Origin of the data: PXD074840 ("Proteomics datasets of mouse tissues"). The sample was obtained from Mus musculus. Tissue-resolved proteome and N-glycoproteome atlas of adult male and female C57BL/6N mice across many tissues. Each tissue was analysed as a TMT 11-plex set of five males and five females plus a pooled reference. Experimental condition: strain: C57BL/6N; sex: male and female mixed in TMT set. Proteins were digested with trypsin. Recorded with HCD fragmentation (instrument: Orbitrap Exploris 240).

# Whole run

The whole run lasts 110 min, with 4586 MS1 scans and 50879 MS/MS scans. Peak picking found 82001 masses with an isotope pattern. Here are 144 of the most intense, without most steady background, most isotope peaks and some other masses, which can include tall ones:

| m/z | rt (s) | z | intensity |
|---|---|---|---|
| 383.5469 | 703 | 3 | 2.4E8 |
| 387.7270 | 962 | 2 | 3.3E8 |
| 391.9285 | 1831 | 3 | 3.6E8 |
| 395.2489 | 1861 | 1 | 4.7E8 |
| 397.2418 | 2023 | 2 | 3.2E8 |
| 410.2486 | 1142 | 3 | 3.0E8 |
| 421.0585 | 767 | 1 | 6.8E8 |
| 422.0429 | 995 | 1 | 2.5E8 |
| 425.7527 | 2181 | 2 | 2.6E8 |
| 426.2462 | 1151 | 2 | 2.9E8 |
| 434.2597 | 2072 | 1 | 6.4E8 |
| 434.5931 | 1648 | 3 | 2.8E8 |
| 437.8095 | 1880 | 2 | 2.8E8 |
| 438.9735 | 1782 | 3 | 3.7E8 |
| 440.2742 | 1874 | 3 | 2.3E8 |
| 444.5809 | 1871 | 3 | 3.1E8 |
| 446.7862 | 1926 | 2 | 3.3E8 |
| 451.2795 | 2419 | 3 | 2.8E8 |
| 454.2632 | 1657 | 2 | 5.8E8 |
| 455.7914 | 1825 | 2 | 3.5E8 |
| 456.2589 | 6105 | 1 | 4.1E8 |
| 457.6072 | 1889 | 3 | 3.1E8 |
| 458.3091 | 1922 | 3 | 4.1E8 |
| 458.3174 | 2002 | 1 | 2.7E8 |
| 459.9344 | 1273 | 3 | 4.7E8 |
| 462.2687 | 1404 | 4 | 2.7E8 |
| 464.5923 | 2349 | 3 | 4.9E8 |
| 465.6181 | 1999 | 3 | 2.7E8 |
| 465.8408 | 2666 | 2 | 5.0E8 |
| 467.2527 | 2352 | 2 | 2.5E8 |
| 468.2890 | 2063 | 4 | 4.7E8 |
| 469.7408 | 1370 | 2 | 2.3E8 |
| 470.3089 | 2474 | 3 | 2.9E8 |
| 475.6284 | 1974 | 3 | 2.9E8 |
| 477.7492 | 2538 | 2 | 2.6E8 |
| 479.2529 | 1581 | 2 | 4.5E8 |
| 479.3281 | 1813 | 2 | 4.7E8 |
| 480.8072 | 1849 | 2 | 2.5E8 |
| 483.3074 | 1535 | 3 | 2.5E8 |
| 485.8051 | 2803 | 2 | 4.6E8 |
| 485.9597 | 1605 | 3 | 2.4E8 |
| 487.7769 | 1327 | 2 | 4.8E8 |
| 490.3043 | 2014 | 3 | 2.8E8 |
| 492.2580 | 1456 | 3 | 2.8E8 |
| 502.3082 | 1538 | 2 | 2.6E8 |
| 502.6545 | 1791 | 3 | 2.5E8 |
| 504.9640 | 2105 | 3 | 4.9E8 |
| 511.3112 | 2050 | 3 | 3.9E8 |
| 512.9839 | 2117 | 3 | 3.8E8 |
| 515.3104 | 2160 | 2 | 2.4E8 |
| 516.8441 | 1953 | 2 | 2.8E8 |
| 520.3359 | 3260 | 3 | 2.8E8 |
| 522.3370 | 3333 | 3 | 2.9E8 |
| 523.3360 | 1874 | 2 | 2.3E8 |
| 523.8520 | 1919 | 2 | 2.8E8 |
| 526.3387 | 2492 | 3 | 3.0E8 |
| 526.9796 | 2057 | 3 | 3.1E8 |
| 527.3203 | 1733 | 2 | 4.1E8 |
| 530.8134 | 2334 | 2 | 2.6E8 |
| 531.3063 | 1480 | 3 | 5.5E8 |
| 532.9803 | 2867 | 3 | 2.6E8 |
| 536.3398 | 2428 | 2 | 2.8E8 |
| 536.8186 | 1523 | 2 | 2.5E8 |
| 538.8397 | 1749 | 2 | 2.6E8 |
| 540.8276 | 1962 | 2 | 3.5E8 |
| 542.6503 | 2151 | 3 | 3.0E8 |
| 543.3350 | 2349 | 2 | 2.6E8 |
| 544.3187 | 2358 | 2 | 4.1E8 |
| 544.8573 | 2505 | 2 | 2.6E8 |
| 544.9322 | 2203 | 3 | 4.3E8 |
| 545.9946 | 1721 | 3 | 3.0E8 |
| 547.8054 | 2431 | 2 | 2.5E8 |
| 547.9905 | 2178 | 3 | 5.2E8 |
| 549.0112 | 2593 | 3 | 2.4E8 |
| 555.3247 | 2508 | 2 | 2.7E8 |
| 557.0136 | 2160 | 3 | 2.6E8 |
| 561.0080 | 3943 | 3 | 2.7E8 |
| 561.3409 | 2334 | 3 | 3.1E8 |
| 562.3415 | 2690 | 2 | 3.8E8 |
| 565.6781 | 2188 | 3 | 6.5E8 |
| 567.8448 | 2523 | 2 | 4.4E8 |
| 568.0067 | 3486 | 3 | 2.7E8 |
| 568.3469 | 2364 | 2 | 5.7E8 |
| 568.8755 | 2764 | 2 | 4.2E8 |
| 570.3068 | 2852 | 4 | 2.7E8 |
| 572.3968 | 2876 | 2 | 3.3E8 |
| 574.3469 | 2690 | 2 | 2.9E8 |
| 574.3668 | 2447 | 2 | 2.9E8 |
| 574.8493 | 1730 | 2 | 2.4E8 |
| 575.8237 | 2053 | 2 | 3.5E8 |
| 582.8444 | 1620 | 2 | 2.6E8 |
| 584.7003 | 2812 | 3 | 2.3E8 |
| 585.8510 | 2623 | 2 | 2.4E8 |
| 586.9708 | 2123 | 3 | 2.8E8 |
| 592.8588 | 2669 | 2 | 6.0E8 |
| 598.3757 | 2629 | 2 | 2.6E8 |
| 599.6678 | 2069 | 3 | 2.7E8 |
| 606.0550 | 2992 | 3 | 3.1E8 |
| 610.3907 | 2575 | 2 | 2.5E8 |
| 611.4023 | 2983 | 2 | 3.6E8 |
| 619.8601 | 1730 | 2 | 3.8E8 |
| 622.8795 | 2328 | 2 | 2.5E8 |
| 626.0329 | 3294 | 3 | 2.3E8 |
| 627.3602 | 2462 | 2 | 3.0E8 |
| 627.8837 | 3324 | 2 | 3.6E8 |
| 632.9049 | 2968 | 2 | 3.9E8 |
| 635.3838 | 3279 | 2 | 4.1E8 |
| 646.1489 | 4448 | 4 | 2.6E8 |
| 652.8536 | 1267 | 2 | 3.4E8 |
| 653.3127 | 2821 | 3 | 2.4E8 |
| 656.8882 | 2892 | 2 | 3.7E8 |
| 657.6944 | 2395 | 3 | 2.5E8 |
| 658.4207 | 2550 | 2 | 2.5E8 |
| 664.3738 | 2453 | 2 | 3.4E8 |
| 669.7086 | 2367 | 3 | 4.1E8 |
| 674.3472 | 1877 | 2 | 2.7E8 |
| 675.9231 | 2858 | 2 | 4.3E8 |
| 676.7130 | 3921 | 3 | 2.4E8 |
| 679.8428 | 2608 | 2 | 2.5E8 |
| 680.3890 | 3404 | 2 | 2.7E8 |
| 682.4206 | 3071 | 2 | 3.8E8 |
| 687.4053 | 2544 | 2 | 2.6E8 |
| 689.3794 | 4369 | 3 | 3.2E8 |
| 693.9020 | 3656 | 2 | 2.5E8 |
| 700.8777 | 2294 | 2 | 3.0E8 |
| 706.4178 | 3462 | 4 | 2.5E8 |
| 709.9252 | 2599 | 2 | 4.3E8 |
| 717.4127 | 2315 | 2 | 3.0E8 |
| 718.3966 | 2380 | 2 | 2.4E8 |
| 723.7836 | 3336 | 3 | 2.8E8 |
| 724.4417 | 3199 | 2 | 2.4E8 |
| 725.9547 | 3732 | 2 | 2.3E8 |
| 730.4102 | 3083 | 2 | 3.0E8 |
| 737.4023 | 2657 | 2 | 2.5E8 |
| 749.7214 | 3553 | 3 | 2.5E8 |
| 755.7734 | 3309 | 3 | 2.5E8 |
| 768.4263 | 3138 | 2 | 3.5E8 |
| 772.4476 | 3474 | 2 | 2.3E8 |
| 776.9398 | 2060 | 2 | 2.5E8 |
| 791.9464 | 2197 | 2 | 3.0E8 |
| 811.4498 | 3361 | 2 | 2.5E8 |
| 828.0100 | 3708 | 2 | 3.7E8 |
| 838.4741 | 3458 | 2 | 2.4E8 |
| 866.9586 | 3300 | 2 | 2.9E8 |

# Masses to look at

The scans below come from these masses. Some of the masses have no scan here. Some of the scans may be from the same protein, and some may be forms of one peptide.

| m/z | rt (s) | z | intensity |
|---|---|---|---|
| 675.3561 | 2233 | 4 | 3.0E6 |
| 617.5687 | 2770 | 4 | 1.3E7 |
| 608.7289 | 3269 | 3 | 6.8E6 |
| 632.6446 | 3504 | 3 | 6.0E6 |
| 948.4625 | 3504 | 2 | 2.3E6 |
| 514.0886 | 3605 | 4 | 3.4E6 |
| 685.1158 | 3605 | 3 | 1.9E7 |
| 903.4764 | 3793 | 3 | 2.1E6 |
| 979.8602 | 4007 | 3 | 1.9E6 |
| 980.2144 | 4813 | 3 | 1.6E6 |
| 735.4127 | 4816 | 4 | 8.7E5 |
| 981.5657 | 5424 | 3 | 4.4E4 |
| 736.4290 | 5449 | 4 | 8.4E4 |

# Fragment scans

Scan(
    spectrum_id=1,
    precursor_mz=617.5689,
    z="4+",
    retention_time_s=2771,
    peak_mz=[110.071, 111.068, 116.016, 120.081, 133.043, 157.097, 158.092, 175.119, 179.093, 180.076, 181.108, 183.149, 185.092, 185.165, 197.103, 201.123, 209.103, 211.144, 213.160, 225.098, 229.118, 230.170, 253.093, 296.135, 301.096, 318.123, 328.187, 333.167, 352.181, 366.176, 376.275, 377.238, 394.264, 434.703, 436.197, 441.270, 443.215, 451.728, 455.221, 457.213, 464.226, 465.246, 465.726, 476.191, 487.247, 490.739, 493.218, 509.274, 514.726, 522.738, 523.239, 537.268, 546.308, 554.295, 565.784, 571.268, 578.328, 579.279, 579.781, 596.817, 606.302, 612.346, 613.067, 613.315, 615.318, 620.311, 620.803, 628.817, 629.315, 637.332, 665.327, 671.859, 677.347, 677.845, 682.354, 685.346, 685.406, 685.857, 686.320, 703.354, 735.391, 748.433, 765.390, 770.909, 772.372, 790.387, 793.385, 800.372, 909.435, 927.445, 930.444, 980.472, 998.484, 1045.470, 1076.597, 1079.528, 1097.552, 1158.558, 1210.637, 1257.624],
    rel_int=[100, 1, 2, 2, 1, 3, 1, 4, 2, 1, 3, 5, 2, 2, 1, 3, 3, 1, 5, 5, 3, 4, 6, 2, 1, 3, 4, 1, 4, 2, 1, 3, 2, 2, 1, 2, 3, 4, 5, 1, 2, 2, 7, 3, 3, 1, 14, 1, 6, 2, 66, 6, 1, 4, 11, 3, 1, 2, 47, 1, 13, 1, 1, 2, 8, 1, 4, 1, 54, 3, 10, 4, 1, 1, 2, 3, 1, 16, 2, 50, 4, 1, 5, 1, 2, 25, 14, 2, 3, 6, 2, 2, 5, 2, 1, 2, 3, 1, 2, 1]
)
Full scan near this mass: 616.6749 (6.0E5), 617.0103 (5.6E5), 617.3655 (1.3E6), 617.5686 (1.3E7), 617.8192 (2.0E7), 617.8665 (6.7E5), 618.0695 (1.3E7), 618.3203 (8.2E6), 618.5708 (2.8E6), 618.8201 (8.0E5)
What it could be: {"[TMT6plex]-FC[Carbamidomethyl]QQHDIVIVAHSPLGTC[Carbamidomethyl]R": 0.99}
Protein: Aldo-keto reductase family 1 member D1 (Akr1d1, Q8VCX1)
Peak identities:
110.071  H immonium
523.239  b(6)^2
629.315  b(8)^2
703.354  y(6)
579.781  b(7)^2
790.387  y(7)
685.857  b(9)^2
493.218  y(4)
793.385  b(4)
606.302  y(5)
665.327  b(3)
465.726  b(5)^2
514.726  b(6)-NH3^2
537.268  b(2)
927.445  y(8)
253.093  internal HD
998.484  y(9)
225.098  internal HS
455.221  y(8)-H2O^2
765.390  a(4)
213.160  internal IV
183.149  internal PL-CO
175.119  y(1)
352.181  y(6)^2
620.803  b(8)-NH3^2
735.391  b(10)^2
328.187  internal DIV
230.170  intact tag
209.103  internal AH
229.118  internal DI
1097.552  y(10)
909.435  y(8)-H2O
377.238  b(1)
637.332  a(3)
685.346  y(6)-H2O
318.123  y(2)-NH3
571.268  b(7)-NH3^2
476.191  y(4)-NH3
157.097  internal SP-CO
201.123  internal DI-CO
181.108  internal AH-CO
980.472  y(9)-H2O
613.315  p-NH3^4
465.246  internal HDIV
366.176  internal HDI
1210.637  y(11)
185.165  internal IV-CO
1045.470  b(6)
464.226  y(8)^2
296.135  internal AHS
772.372  y(7)-H2O
185.092  internal SP
441.270  internal DIVI
120.081  F immonium
930.444  b(5)
197.103  internal HS-CO
509.274  a(2)
1257.624  b(8)
677.845  b(9)-NH3^2 M+1
613.067  p-H2O^4
770.909  b(11)^2
211.144  internal PL
620.311  b(8)-H2O^2
158.092  y(1)-NH3
677.347  b(9)-NH3^2
1158.558  b(7)
457.213  b(5)-NH3^2
596.817  y(11)-H2O^2
490.739  y(9)-H2O^2
133.043  C(cam) immonium
436.197  y(3)

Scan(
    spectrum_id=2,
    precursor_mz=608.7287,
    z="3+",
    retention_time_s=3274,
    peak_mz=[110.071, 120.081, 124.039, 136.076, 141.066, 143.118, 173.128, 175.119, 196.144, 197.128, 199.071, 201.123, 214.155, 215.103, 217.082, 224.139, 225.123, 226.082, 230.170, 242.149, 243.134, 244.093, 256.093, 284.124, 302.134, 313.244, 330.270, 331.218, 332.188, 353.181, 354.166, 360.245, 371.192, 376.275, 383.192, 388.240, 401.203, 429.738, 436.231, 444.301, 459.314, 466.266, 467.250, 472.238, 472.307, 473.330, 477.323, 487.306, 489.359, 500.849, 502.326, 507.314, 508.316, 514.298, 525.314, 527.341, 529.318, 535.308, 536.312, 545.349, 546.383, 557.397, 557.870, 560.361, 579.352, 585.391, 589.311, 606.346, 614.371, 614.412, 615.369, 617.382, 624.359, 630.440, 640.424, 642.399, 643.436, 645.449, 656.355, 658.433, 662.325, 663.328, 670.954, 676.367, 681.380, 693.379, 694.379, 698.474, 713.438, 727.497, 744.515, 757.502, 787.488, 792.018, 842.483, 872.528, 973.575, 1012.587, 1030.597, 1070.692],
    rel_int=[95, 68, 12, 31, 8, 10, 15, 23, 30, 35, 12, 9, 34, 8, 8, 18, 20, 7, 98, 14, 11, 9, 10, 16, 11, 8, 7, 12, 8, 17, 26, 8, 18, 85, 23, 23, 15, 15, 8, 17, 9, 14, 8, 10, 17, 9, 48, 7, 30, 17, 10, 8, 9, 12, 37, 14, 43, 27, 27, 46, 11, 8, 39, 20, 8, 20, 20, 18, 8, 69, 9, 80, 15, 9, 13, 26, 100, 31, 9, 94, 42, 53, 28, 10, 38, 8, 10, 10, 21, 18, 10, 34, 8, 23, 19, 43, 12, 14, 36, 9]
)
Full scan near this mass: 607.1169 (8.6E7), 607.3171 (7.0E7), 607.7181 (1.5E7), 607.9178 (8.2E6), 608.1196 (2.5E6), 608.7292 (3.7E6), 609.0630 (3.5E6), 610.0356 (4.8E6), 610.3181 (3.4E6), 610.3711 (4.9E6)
What it could be: {"QLELILNK[TMT6plex]PGLK[TMT6plex]": 0.99}
Protein: Aldo-keto reductase family 1 member D1 (Akr1d1, Q8VCX1)
Peak identities:
643.436  y(4)
230.170  intact tag
376.275  y(1)
614.412  y(7)^2
557.870  y(6)^2
214.155  a(2)
489.359  y(2)
670.954  y(8)^2
354.166  b(3)-NH3
792.018  y(10)^2
585.391  internal LNK[TMT6plex]
225.123  b(2)-NH3
727.497  y(9)^2
224.139  b(2)-H2O
371.192  b(3)
353.181  b(3)-H2O
500.849  y(5)^2
242.149  b(2)
466.266  b(4)-H2O
546.383  y(3)
698.474  internal ILNK[TMT6plex]
579.352  b(5)-H2O
467.250  b(4)-NH3

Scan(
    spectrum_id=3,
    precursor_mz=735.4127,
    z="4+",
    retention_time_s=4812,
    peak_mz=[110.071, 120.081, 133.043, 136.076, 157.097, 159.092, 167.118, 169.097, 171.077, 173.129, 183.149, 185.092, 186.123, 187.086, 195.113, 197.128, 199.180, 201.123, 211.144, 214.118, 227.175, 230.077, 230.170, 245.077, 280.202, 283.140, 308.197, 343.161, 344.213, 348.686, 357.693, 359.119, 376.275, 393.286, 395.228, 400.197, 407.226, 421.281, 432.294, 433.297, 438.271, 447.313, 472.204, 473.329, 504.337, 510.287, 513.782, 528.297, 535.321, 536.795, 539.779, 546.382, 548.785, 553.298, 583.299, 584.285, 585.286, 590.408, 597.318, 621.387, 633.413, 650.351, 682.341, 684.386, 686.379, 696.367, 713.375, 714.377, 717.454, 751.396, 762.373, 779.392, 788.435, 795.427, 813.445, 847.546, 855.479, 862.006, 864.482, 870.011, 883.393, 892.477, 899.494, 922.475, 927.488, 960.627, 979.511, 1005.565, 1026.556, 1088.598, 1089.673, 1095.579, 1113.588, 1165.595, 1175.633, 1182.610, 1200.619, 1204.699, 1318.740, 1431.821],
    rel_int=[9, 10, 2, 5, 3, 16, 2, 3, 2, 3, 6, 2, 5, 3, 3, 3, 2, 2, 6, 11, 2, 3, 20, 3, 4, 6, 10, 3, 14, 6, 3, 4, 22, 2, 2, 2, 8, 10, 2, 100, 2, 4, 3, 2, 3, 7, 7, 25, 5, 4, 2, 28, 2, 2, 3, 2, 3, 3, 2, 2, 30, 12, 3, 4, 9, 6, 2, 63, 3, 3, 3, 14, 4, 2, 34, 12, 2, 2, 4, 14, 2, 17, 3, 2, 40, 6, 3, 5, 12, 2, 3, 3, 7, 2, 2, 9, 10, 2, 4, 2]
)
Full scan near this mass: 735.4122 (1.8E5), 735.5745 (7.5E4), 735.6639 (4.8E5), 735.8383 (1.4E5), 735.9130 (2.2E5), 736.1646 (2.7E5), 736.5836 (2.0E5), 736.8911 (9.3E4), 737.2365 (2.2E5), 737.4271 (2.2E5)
What it could be: {"[TMT6plex]-NPSWVNVSSPPLLNDELLTSLGK[TMT6plex]": 0.99}
Protein: Aldo-keto reductase family 1 member D1 (Akr1d1, Q8VCX1)
Peak identities:
433.297  y(2)
714.377  b(4)
927.488  b(6)
813.445  b(5)
633.413  y(4)
546.382  y(3)
528.297  b(3)
376.275  y(1)
230.170  intact tag
159.092  W immonium
870.011  y(14)^2
344.213  b(1)
650.351  internal PPLLND
847.546  y(6)
1026.556  b(7)
214.118  internal VN
421.281  internal PPLL
1200.619  b(9)
308.197  internal PPL
1182.610  b(9)-H2O
686.379  a(4)
1113.588  b(8)
510.287  b(3)-H2O
211.144  internal PL
696.367  b(4)-H2O
960.627  y(7)
183.149  internal PL-CO
535.321  internal PPLLN
186.123  internal VN-CO
1318.740  y(10)
359.119  internal NDE
195.113  internal PP
173.129  internal SL-CO
472.204  internal LNDE
343.161  internal LND
1095.579  b(8)-H2O
230.077  internal ND
899.494  a(6)
1089.673  y(8)
245.077  internal DE
157.097  internal PS-CO
682.341  internal PLLNDE
185.092  internal PS
795.427  b(5)-H2O
1431.821  y(11)
553.298  internal PLLND
584.285  internal PSWVN
227.175  internal LL
400.197  internal WVN
167.118  internal PP-CO
438.271  internal PLLN
201.123  internal SL
1204.699  y(9)
199.180  internal LL-CO
395.228  internal SPPL

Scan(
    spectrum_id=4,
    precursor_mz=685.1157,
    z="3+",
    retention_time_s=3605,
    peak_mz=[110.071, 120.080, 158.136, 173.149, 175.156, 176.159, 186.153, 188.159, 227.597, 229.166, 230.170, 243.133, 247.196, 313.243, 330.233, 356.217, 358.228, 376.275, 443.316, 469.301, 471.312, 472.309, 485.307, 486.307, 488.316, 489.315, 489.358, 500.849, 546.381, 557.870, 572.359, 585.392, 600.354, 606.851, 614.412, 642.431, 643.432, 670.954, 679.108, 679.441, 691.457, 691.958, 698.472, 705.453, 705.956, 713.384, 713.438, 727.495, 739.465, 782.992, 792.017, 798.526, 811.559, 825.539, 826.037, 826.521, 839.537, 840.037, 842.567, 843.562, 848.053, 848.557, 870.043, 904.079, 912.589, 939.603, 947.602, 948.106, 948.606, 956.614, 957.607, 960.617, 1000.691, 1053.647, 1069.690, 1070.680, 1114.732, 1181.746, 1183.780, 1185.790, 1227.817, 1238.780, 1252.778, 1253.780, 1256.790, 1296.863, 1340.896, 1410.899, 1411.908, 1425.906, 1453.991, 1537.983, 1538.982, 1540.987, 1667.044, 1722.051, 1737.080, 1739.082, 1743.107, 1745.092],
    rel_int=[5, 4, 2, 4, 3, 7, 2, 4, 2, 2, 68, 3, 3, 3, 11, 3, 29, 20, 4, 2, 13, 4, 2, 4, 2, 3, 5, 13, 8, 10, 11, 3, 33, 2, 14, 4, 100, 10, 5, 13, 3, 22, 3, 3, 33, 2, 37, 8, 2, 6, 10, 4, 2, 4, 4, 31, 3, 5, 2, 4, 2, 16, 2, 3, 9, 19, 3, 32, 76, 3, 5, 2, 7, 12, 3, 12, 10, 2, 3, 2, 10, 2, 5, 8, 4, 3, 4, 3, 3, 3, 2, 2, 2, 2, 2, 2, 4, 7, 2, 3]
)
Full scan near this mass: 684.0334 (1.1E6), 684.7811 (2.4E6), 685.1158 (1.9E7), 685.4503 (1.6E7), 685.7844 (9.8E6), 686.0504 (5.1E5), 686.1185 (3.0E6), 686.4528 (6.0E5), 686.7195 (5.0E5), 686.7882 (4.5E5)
Relative to scan 2, this peptide measures about 229.16 Da heavier. Shared peaks include scan 2's y(3), y(4), y(5)^2, y(6)^2, y(7)^2, y(8)^2, y(9)^2 and y(10)^2. Moved by the same mass: that scan's b(2) to 471.312, b(3) to 600.354.
What it could be: {"[TMT6plex]-QLELILNK[TMT6plex]PGLK[TMT6plex]": 0.99}
Protein: Aldo-keto reductase family 1 member D1 (Akr1d1, Q8VCX1)
Peak identities:
643.432  y(4)
230.170  intact tag
713.438  b(4)
600.354  b(3)
705.956  b(8)^2
826.521  b(5)
358.228  b(1)
376.275  y(1)
939.603  b(6)
848.557  y(11)^2
614.412  y(7)^2
679.441  p-NH3^3
471.312  b(2)
500.849  y(5)^2
1053.647  b(7)
572.359  a(3)
330.233  a(1)
792.017  y(10)^2
1227.817  y(7)
557.870  y(6)^2
670.954  y(8)^2
1114.732  y(6)
727.495  y(9)^2
546.381  y(3)
1000.691  y(5)
782.992  b(10)^2
489.358  y(2)
679.108  p-H2O^3
840.037  y(11)-NH3^2
472.309  internal NK[TMT6plex]
443.316  a(2)
1340.896  y(8)
798.526  a(5)
356.217  internal LEL
839.537  b(11)^2
243.133  internal LE
1411.908  b(8) M+1
1410.899  b(8)
698.472  internal ILNK[TMT6plex]
585.392  internal LNK[TMT6plex]
1453.991  y(9)
469.301  internal LELI

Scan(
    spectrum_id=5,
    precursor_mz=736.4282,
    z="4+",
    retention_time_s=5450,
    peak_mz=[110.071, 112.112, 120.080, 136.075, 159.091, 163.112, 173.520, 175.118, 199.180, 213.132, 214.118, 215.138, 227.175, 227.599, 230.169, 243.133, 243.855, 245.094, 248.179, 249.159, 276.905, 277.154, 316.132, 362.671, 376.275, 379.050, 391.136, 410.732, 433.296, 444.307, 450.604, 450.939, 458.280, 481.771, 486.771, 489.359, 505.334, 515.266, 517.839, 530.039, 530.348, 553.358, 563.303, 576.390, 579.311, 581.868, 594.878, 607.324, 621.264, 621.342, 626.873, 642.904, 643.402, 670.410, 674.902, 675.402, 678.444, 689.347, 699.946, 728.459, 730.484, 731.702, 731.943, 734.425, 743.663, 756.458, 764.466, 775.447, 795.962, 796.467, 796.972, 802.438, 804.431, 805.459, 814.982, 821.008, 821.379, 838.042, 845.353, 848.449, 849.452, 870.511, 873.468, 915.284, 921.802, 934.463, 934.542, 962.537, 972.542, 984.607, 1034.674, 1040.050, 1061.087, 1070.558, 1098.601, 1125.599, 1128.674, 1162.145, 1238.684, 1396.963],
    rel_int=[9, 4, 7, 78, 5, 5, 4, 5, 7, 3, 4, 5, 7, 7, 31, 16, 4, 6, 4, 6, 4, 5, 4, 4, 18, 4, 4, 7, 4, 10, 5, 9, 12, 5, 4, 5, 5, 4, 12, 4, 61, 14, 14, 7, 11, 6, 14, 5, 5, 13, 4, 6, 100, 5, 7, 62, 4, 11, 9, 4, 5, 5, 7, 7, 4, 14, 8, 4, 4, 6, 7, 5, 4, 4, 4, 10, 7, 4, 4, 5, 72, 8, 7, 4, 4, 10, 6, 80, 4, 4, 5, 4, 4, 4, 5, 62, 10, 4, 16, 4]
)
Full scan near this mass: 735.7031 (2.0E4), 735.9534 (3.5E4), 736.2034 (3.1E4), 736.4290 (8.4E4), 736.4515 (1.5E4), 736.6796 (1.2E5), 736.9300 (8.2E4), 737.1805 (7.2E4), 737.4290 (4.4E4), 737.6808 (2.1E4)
What it could be: {"[TMT6plex]-LDYIDLYIIELPM[Oxidation]AFK[TMT6plex]PGK[TMT6plex]": 0.99}
Protein: Aldo-keto reductase family 1 member D1 (Akr1d1, Q8VCX1)
Peak identities:
643.402  y(8)-CH4SO^2
962.537  b(6)
136.075  Y immonium
849.452  b(5)
675.402  y(8)^2
1125.599  b(7)
530.348  y(3)
230.169  intact tag
376.275  y(1)
1238.684  b(8)
243.133  internal IE
553.358  y(6)^2
594.878  y(7)-CH4SO^2
621.342  b(3)
458.280  b(2)
517.839  y(5)^2
444.307  y(4)^2
699.946  y(9)-CH4SO^2
764.466  y(10)-CH4SO^2
731.943  y(9)^2
796.972  y(10)^2 M+1
227.175  internal II
199.180  internal II-CO
734.425  b(4)
120.080  F immonium
245.094  internal PM[Oxidation]
249.159  internal YI-CO
796.467  y(10)^2
934.542  a(6)
277.154  internal YI
450.604  y(8)^3
1034.674  y(5)
505.334  internal FK[TMT6plex]
215.138  internal IE-CO
316.132  internal PM[Oxidation]A
433.296  y(2)
626.873  y(7)^2

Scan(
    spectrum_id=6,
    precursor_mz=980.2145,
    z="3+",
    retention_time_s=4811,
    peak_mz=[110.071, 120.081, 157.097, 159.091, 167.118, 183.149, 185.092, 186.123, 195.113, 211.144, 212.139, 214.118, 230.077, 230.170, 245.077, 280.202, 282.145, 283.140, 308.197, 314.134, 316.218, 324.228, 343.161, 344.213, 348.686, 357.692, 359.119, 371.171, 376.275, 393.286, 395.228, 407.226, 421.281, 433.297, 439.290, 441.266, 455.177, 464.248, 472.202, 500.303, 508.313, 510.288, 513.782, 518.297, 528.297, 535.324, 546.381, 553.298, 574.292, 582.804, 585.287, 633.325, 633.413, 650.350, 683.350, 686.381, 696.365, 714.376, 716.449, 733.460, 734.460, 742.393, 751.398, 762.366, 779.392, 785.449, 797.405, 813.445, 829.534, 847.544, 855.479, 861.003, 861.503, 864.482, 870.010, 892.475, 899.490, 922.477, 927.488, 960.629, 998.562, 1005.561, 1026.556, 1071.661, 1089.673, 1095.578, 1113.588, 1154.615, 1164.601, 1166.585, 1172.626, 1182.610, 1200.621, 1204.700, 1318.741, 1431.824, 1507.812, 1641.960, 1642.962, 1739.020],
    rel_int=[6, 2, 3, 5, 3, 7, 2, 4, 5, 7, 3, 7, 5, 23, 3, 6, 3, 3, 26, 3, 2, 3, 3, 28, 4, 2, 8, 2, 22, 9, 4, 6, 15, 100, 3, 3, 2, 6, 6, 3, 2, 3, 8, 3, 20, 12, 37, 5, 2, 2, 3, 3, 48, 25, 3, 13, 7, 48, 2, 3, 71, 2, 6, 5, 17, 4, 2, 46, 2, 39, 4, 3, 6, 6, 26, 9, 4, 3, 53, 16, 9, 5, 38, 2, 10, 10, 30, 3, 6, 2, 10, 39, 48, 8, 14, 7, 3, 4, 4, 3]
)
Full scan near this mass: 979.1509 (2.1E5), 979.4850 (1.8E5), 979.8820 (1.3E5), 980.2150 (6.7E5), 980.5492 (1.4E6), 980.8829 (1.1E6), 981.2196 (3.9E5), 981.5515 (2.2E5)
Same neutral mass as scan 3, in a different charge state and at about the same time. Recurring here: that scan's y(4), y(6), y(7), y(8), y(9), y(10), y(11) and y(14)^2.
What it could be: {"[TMT6plex]-NPSWVNVSSPPLLNDELLTSLGK[TMT6plex]": 0.99}
Protein: Aldo-keto reductase family 1 member D1 (Akr1d1, Q8VCX1)
Peak identities:
433.297  y(2)
734.460  y(5)
927.488  b(6)
714.376  b(4)
1200.621  b(9)
633.413  y(4)
813.445  b(5)
1182.610  b(9)-H2O
847.544  y(6)
1026.556  b(7)
546.381  y(3)
1113.588  b(8)
344.213  b(1)
870.010  y(14)^2
308.197  internal PPL
650.350  internal PPLLND
230.170  intact tag
376.275  y(1)
528.297  b(3)
960.629  y(7)
421.281  internal PPLL
1318.741  y(10)
686.381  a(4)
535.324  internal PPLLN
1172.626  a(9)
1095.578  b(8)-H2O
1089.673  y(8)
998.562  a(7)
1204.700  y(9)
359.119  internal NDE
211.144  internal PL
214.118  internal VN
183.149  internal PL-CO
696.365  b(4)-H2O
1431.824  y(11)
861.503  y(14)-NH3^2
472.202  internal LNDE
159.091  W immonium
553.298  internal PLLND
230.077  internal ND
195.113  internal PP
1642.962  y(13) M+1
785.449  a(5)
186.123  internal VN-CO
1641.960  y(13)
395.228  internal SPPL
899.490  a(6)
1507.812  b(12)
245.077  internal DE
1739.020  y(14)
510.288  b(3)-H2O
441.266  b(2)
157.097  internal PS-CO
683.350  internal PSWVNV
343.161  internal LND
167.118  internal PP-CO
282.145  internal SPP
324.228  internal PLL
861.003  y(14)-H2O^2
500.303  a(3)
829.534  y(6)-H2O
1071.661  y(8)-H2O
371.171  internal PSW
185.092  internal PS
316.218  a(1)
716.449  y(5)-H2O

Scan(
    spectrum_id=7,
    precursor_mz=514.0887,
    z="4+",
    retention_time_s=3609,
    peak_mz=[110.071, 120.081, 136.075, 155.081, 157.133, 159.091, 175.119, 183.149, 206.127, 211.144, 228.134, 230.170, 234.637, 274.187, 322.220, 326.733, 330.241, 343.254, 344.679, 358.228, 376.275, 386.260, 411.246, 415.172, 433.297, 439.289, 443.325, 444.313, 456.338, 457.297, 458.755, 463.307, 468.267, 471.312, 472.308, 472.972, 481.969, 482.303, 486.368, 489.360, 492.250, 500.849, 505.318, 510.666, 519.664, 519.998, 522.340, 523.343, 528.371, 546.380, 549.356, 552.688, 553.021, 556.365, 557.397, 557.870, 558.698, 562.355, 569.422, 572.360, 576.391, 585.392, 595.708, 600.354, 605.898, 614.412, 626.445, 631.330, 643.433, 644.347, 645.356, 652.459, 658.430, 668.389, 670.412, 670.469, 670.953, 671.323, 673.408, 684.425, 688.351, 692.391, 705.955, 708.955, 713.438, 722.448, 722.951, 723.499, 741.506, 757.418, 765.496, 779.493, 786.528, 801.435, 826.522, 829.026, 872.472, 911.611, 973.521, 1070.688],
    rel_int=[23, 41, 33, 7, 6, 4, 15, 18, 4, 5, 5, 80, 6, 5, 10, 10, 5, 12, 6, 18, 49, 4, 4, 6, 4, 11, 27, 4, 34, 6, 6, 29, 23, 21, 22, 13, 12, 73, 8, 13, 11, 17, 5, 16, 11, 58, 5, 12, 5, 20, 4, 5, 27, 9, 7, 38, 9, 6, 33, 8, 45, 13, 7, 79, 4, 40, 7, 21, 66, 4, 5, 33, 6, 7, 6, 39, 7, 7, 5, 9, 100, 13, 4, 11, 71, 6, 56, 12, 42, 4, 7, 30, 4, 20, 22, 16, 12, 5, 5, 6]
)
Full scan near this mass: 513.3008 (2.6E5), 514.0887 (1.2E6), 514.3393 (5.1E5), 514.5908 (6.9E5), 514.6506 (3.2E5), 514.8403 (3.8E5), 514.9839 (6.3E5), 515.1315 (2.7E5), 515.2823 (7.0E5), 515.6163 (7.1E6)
Same neutral mass as scan 4, in a different charge state and at about the same time. Recurring here: scan 4's y(1), y(2), y(3), y(4), y(5)^2, y(6)^2, y(7)^2 and y(8)^2.
What it could be: {"[TMT6plex]-QLELILNK[TMT6plex]PGLK[TMT6plex]": 0.99}
Protein: Aldo-keto reductase family 1 member D1 (Akr1d1, Q8VCX1)
Peak identities:
230.170  intact tag
600.354  b(3)
713.438  b(4)
643.433  y(4)
376.275  y(1)
614.412  y(7)^2
557.870  y(6)^2
826.522  b(5)
471.312  b(2)
546.380  y(3)
358.228  b(1)
500.849  y(5)^2
585.392  internal LNK[TMT6plex]
489.360  y(2)
322.220  y(4)^2
572.360  a(3)
670.953  y(8)^2
528.371  y(3)-H2O
705.955  b(8)^2
549.356  y(6)-NH3^2
605.898  y(7)-NH3^2

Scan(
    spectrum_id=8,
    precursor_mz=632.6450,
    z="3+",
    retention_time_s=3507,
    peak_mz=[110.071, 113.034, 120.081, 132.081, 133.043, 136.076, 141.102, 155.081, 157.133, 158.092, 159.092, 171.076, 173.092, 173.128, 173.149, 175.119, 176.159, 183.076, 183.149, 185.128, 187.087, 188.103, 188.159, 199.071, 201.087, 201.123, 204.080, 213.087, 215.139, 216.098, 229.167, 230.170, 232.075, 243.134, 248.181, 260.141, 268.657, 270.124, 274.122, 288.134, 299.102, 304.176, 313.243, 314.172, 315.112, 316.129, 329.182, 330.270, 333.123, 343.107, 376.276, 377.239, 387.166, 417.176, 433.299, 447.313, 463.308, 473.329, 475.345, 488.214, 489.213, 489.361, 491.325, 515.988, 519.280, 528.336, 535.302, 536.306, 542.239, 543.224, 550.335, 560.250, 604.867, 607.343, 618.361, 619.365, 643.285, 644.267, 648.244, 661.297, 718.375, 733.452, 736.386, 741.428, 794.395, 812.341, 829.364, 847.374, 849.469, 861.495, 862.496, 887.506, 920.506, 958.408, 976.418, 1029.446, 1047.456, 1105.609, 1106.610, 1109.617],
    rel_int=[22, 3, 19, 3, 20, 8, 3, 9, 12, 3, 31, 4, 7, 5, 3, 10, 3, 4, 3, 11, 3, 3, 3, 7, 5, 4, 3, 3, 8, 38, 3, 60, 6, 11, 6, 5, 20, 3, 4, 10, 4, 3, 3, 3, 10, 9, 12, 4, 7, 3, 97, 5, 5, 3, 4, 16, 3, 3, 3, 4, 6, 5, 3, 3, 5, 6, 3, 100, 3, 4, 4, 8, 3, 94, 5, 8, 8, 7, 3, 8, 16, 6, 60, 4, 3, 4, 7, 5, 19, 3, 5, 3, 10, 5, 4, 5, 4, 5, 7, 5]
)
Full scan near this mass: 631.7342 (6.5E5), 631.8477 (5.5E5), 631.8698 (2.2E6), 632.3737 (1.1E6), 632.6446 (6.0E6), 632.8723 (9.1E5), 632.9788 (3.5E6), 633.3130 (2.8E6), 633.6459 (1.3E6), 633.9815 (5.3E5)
What it could be: {"TNLC[Carbamidomethyl]ATWEALEAC[Carbamidomethyl]K[TMT6plex]": 0.99}
Protein: Aldo-keto reductase family 1 member D1 (Akr1d1, Q8VCX1)
Peak identities:
536.306  y(2)
376.276  y(1)
607.343  y(3)
230.170  intact tag
736.386  y(4)
216.098  b(2)
159.092  W immonium
268.657  y(2)^2
133.043  C(cam) immonium
849.469  y(5)
718.375  y(4)-H2O
329.182  b(3)
157.133  internal AL-CO
185.128  internal AL
243.134  internal LE
288.134  internal TW
315.112  internal C[Carbamidomethyl]AT-H2O
920.506  y(6)
155.081  internal AT-H2O
316.129  internal WE
643.285  b(6)-H2O
215.139  internal LE-CO
560.250  b(5)
661.297  b(6)
829.364  b(7)-H2O
173.092  internal AT
199.071  b(2)-NH3
644.267  b(6)-NH3
333.123  internal C[Carbamidomethyl]AT
489.213  b(4)
232.075  internal C[Carbamidomethyl]A
201.087  internal EA
958.408  b(8)-H2O
260.141  y(2)-NH3^2
387.166  internal WEA
847.374  b(7)
519.280  y(2)-NH3
1029.446  b(9)-H2O
183.076  internal EA-H2O
543.224  b(5)-NH3
1047.456  b(9)
274.122  internal LC[Carbamidomethyl]
976.418  b(8)
488.214  internal ATWE
314.172  internal EAL
204.080  internal C[Carbamidomethyl]A-CO
270.124  internal TW-H2O
304.176  y(3)^2
188.103  a(2)
542.239  b(5)-H2O
417.176  internal TWE

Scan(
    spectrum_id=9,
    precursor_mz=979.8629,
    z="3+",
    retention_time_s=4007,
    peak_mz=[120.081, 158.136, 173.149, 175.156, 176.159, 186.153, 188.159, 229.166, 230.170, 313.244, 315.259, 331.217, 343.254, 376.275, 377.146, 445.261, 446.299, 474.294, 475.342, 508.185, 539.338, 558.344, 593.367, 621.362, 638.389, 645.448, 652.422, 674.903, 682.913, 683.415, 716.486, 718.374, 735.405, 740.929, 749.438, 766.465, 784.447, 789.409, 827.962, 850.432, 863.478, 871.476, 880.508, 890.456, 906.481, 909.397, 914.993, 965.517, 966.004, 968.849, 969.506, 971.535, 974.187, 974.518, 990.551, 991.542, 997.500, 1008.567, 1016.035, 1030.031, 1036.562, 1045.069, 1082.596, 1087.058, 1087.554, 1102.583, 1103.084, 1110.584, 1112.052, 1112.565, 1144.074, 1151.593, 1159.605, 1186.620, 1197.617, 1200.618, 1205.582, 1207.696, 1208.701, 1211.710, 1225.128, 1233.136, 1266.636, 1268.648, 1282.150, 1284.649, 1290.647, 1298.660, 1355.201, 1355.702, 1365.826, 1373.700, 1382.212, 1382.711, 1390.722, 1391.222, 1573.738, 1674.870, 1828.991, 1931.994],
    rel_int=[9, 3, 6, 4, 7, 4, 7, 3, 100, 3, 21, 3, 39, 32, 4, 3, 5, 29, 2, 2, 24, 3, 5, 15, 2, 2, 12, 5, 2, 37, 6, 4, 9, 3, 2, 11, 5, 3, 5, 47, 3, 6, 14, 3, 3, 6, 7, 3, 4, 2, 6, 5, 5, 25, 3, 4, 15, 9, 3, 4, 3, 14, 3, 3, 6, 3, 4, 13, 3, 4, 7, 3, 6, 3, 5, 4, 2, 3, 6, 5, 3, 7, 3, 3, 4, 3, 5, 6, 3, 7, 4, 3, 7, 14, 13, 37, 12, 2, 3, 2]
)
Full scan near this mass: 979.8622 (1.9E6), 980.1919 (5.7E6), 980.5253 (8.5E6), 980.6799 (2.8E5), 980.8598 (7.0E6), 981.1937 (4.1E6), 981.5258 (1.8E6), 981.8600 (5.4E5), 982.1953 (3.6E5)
What it could be: {"[TMT6plex]-TNLC[Carbamidomethyl]ATWEALEAC[Carbamidomethyl]K[TMT6plex]DAGLVK[TMT6plex]": 0.90}
Protein: Aldo-keto reductase family 1 member D1 (Akr1d1, Q8VCX1)
Peak identities:
230.170  intact tag
376.275  y(1)
716.486  y(5)
974.187  p-NH3^3
674.903  y(8)^2
718.374  b(4)
445.261  b(2)
890.456  b(6)
331.217  b(1)
558.344  b(3)
789.409  b(5)
475.342  y(2)
1205.582  b(8)
645.448  y(4)

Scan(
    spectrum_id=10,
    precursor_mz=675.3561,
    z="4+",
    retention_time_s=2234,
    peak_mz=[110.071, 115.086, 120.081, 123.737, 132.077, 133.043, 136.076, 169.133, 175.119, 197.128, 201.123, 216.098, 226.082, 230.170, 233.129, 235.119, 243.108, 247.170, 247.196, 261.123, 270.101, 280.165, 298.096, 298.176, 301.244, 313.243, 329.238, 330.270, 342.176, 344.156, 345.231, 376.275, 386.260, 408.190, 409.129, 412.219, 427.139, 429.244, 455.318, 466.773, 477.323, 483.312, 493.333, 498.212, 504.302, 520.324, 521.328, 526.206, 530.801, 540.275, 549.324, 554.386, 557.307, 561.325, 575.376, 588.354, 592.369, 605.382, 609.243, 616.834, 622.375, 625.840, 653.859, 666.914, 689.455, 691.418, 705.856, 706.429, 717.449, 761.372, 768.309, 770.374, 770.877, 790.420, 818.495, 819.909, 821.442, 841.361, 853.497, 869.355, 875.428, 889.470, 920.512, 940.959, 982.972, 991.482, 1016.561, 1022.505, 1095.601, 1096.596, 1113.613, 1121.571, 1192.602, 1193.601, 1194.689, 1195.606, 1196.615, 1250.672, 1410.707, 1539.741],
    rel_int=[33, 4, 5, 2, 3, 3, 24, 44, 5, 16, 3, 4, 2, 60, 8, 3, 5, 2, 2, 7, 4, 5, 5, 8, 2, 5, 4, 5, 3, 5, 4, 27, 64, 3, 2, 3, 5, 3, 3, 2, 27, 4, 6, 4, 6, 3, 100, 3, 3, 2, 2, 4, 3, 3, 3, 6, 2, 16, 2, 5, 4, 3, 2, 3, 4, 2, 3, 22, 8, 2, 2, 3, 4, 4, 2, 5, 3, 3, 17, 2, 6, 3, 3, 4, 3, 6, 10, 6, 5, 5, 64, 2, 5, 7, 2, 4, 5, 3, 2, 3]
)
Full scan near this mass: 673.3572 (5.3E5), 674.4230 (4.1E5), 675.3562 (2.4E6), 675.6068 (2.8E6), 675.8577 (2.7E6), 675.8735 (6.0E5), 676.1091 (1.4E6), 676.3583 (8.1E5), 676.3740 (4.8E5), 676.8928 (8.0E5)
What it could be: {"YK[TMT6plex]PVTNQVEC[Carbamidomethyl]HPYFTQTK[TMT6plex]": 0.99}
Protein: Aldo-keto reductase family 1 member D1 (Akr1d1, Q8VCX1)
Peak identities:
521.328  b(2)
1113.613  y(7)
230.170  intact tag
169.133  internal PV-CO
110.071  H immonium
477.323  y(2)
376.275  y(1)
136.076  Y immonium
706.429  y(4)
853.497  y(5)
197.128  internal PV
605.382  y(3)
1016.561  y(6)
717.449  b(4)
298.176  internal PVT
233.129  internal PY-CO
261.123  internal PY
493.333  a(2)
875.428  y(12)-NH3^2
991.482  y(14)^2
504.302  b(2)-NH3
588.354  y(3)-NH3
1096.596  y(7)-NH3
243.108  internal NQ
344.156  internal TNQ
280.165  internal PVT-H2O
427.139  internal EC[Carbamidomethyl]H
616.834  y(8)-H2O^2
819.909  y(11)^2
120.081  F immonium
1095.601  y(7)-H2O
298.096  internal C[Carbamidomethyl]H
216.098  internal TN
689.455  a(4)
770.877  y(10)^2 M+1
554.386  internal K[TMT6plex]PV
270.101  internal C[Carbamidomethyl]H-CO
940.959  y(13)^2
235.119  internal HP
412.219  internal PVTN
342.176  internal NQV
1250.672  y(8)
557.307  y(7)^2
201.123  internal VT
770.374  y(10)^2
408.190  internal PYF
455.318  internal K[TMT6plex]P
1539.741  y(10)
530.801  b(7)^2
133.043  C(cam) immonium
625.840  y(8)^2
526.206  internal VEC[Carbamidomethyl]H
705.856  y(9)^2
982.972  y(14)-NH3^2
409.129  internal EC[Carbamidomethyl]H-H2O
1410.707  y(9)
540.275  internal PVTNQ
818.495  b(5)
466.773  b(6)^2
761.372  y(10)-H2O^2

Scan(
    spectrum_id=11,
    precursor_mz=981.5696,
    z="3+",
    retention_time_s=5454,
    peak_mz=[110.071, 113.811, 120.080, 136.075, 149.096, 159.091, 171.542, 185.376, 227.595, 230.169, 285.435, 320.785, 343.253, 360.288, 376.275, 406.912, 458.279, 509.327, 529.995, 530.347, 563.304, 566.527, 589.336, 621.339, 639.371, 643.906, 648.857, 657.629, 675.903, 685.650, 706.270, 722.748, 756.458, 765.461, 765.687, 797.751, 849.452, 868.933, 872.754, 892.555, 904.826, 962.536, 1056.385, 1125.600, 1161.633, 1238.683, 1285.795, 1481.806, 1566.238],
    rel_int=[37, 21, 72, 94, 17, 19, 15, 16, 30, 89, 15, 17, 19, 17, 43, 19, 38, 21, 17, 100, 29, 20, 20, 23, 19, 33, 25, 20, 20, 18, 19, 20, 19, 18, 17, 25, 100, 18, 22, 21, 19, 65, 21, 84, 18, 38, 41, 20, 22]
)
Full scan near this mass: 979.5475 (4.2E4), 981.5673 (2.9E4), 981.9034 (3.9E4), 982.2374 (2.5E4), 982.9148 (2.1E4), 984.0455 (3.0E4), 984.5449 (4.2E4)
Same neutral mass as scan 5, in a different charge state and at about the same time. Recurring here: scan 5's b(2), b(3), b(5), b(6), b(7), b(8), y(1) and y(3).
What it could be: {"[TMT6plex]-LDYIDLYIIELPM[Oxidation]AFK[TMT6plex]PGK[TMT6plex]": 0.99}
Protein: Aldo-keto reductase family 1 member D1 (Akr1d1, Q8VCX1)
Peak identities:
849.452  b(5)
530.347  y(3)
136.075  Y immonium
230.169  intact tag
1125.600  b(7)
120.080  F immonium
962.536  b(6)
376.275  y(1)
1285.795  y(8)-CH4SO
458.279  b(2)
1238.683  b(8)
621.339  b(3)
509.327  y(5)-NH3^2
343.253  b(1)

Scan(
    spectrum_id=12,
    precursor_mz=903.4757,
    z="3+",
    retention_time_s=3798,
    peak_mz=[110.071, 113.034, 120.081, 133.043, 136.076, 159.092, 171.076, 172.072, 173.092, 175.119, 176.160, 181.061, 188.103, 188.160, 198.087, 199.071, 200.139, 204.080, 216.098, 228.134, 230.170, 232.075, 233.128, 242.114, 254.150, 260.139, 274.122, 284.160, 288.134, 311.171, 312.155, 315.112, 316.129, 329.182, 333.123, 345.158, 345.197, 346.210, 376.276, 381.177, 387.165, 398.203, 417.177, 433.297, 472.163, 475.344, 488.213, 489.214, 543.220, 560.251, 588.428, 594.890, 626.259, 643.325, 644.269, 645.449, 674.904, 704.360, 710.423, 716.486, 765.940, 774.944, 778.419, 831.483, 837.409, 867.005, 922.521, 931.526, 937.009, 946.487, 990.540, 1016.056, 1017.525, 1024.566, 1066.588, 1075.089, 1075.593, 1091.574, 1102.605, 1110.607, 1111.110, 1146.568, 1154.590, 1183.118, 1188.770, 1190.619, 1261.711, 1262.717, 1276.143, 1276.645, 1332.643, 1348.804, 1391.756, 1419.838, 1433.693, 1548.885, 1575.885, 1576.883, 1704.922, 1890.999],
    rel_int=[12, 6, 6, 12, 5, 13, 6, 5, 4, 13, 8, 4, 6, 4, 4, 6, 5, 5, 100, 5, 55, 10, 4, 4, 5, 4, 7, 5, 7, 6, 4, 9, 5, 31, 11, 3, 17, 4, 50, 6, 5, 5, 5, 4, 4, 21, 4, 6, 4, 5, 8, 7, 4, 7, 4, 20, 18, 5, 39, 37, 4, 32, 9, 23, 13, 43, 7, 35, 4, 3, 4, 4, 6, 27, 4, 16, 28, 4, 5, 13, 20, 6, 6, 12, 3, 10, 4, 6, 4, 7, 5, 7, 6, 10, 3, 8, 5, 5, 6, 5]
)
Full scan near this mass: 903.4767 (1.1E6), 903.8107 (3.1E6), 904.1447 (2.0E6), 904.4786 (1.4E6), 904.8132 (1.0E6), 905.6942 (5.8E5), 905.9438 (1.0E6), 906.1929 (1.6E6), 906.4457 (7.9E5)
Relative to scan 9, this peptide measures about 229.16 Da lighter. Recurring here: scan 9's y(1), y(2), y(4), y(5) and y(8)^2. Moved by the same mass: that scan's b(2) to 216.098, b(3) to 329.182, b(4) to 489.214, b(5) to 560.251.
What it could be: {"TNLC[Carbamidomethyl]ATWEALEAC[Carbamidomethyl]K[TMT6plex]DAGLVK[TMT6plex]": 0.99}
Protein: Aldo-keto reductase family 1 member D1 (Akr1d1, Q8VCX1)
Peak identities:
216.098  b(2)
230.170  intact tag
376.276  y(1)
867.005  y(12)^2
710.423  y(9)^2
716.486  y(5)
931.526  y(13)^2
774.944  y(10)^2
329.182  b(3)
1075.593  y(15)^2 M+1
1024.566  y(14)^2
831.483  y(11)^2
475.344  y(2)
645.449  y(4)
1111.110  y(16)^2 M+1
674.904  y(8)^2
1075.089  y(15)^2
159.092  W immonium
1110.607  y(16)^2
133.043  C(cam) immonium
333.123  internal C[Carbamidomethyl]AT
1419.838  y(9)
232.075  internal C[Carbamidomethyl]A
1190.619  y(17)^2
315.112  internal C[Carbamidomethyl]AT-H2O
1548.885  y(10)
588.428  y(3)
1348.804  y(8)
274.122  internal LC[Carbamidomethyl]
288.134  internal TW
922.521  y(13)-H2O^2
594.890  y(7)^2
489.214  b(4)
188.103  a(2)
311.171  b(3)-H2O
199.071  b(2)-NH3
417.177  internal TWE
228.134  internal NL
316.129  internal WE
704.360  internal AC[Carbamidomethyl]K[TMT6plex]D
204.080  internal C[Carbamidomethyl]A-CO
560.251  b(5)
387.165  internal WEA
200.139  internal NL-CO
1016.056  y(14)-NH3^2
765.940  y(10)-H2O^2
198.087  b(2)-H2O
312.155  b(3)-NH3
543.220  b(5)-NH3
488.213  internal ATWE
260.139  internal TW-CO
644.269  b(6)-NH3
173.092  internal AT
345.158  internal LC[Carbamidomethyl]A
1188.770  y(7)

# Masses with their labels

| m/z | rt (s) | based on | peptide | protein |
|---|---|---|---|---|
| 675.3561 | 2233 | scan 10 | YK[TMT6plex]PVTNQVEC[Carbamidomethyl]HPYFTQTK[TMT6plex] | Akr1d1 |
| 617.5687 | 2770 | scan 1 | [TMT6plex]-FC[Carbamidomethyl]QQHDIVIVAHSPLGTC[Carbamidomethyl]R | Akr1d1 |
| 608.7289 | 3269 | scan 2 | QLELILNK[TMT6plex]PGLK[TMT6plex] | Akr1d1 |
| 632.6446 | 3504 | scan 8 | TNLC[Carbamidomethyl]ATWEALEAC[Carbamidomethyl]K[TMT6plex] | Akr1d1 |
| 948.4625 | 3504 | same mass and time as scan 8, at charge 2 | TNLC[Carbamidomethyl]ATWEALEAC[Carbamidomethyl]K[TMT6plex] | Akr1d1 |
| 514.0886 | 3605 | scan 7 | [TMT6plex]-QLELILNK[TMT6plex]PGLK[TMT6plex] | Akr1d1 |
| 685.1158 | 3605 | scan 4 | [TMT6plex]-QLELILNK[TMT6plex]PGLK[TMT6plex] | Akr1d1 |
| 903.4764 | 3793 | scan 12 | TNLC[Carbamidomethyl]ATWEALEAC[Carbamidomethyl]K[TMT6plex]DAGLVK[TMT6plex] | Akr1d1 |
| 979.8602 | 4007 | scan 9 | [TMT6plex]-TNLC[Carbamidomethyl]ATWEALEAC[Carbamidomethyl]K[TMT6plex]DAGLVK[TMT6plex] | Akr1d1 |
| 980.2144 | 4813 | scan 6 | [TMT6plex]-NPSWVNVSSPPLLNDELLTSLGK[TMT6plex] | Akr1d1 |
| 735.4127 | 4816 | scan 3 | [TMT6plex]-NPSWVNVSSPPLLNDELLTSLGK[TMT6plex] | Akr1d1 |
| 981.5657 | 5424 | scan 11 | [TMT6plex]-LDYIDLYIIELPM[Oxidation]AFK[TMT6plex]PGK[TMT6plex] | Akr1d1 |
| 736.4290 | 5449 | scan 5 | [TMT6plex]-LDYIDLYIIELPM[Oxidation]AFK[TMT6plex]PGK[TMT6plex] | Akr1d1 |

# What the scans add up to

- Scans 1, 2, 3, 4, 5, 6, 7, 8, 9, 10, 11 and 12: 7 peptides of Aldo-keto reductase family 1 member D1 (Akr1d1, Q8VCX1). These scans cover residues 110-128, 144-163, 174-203 and 207-248 of its 325 residues.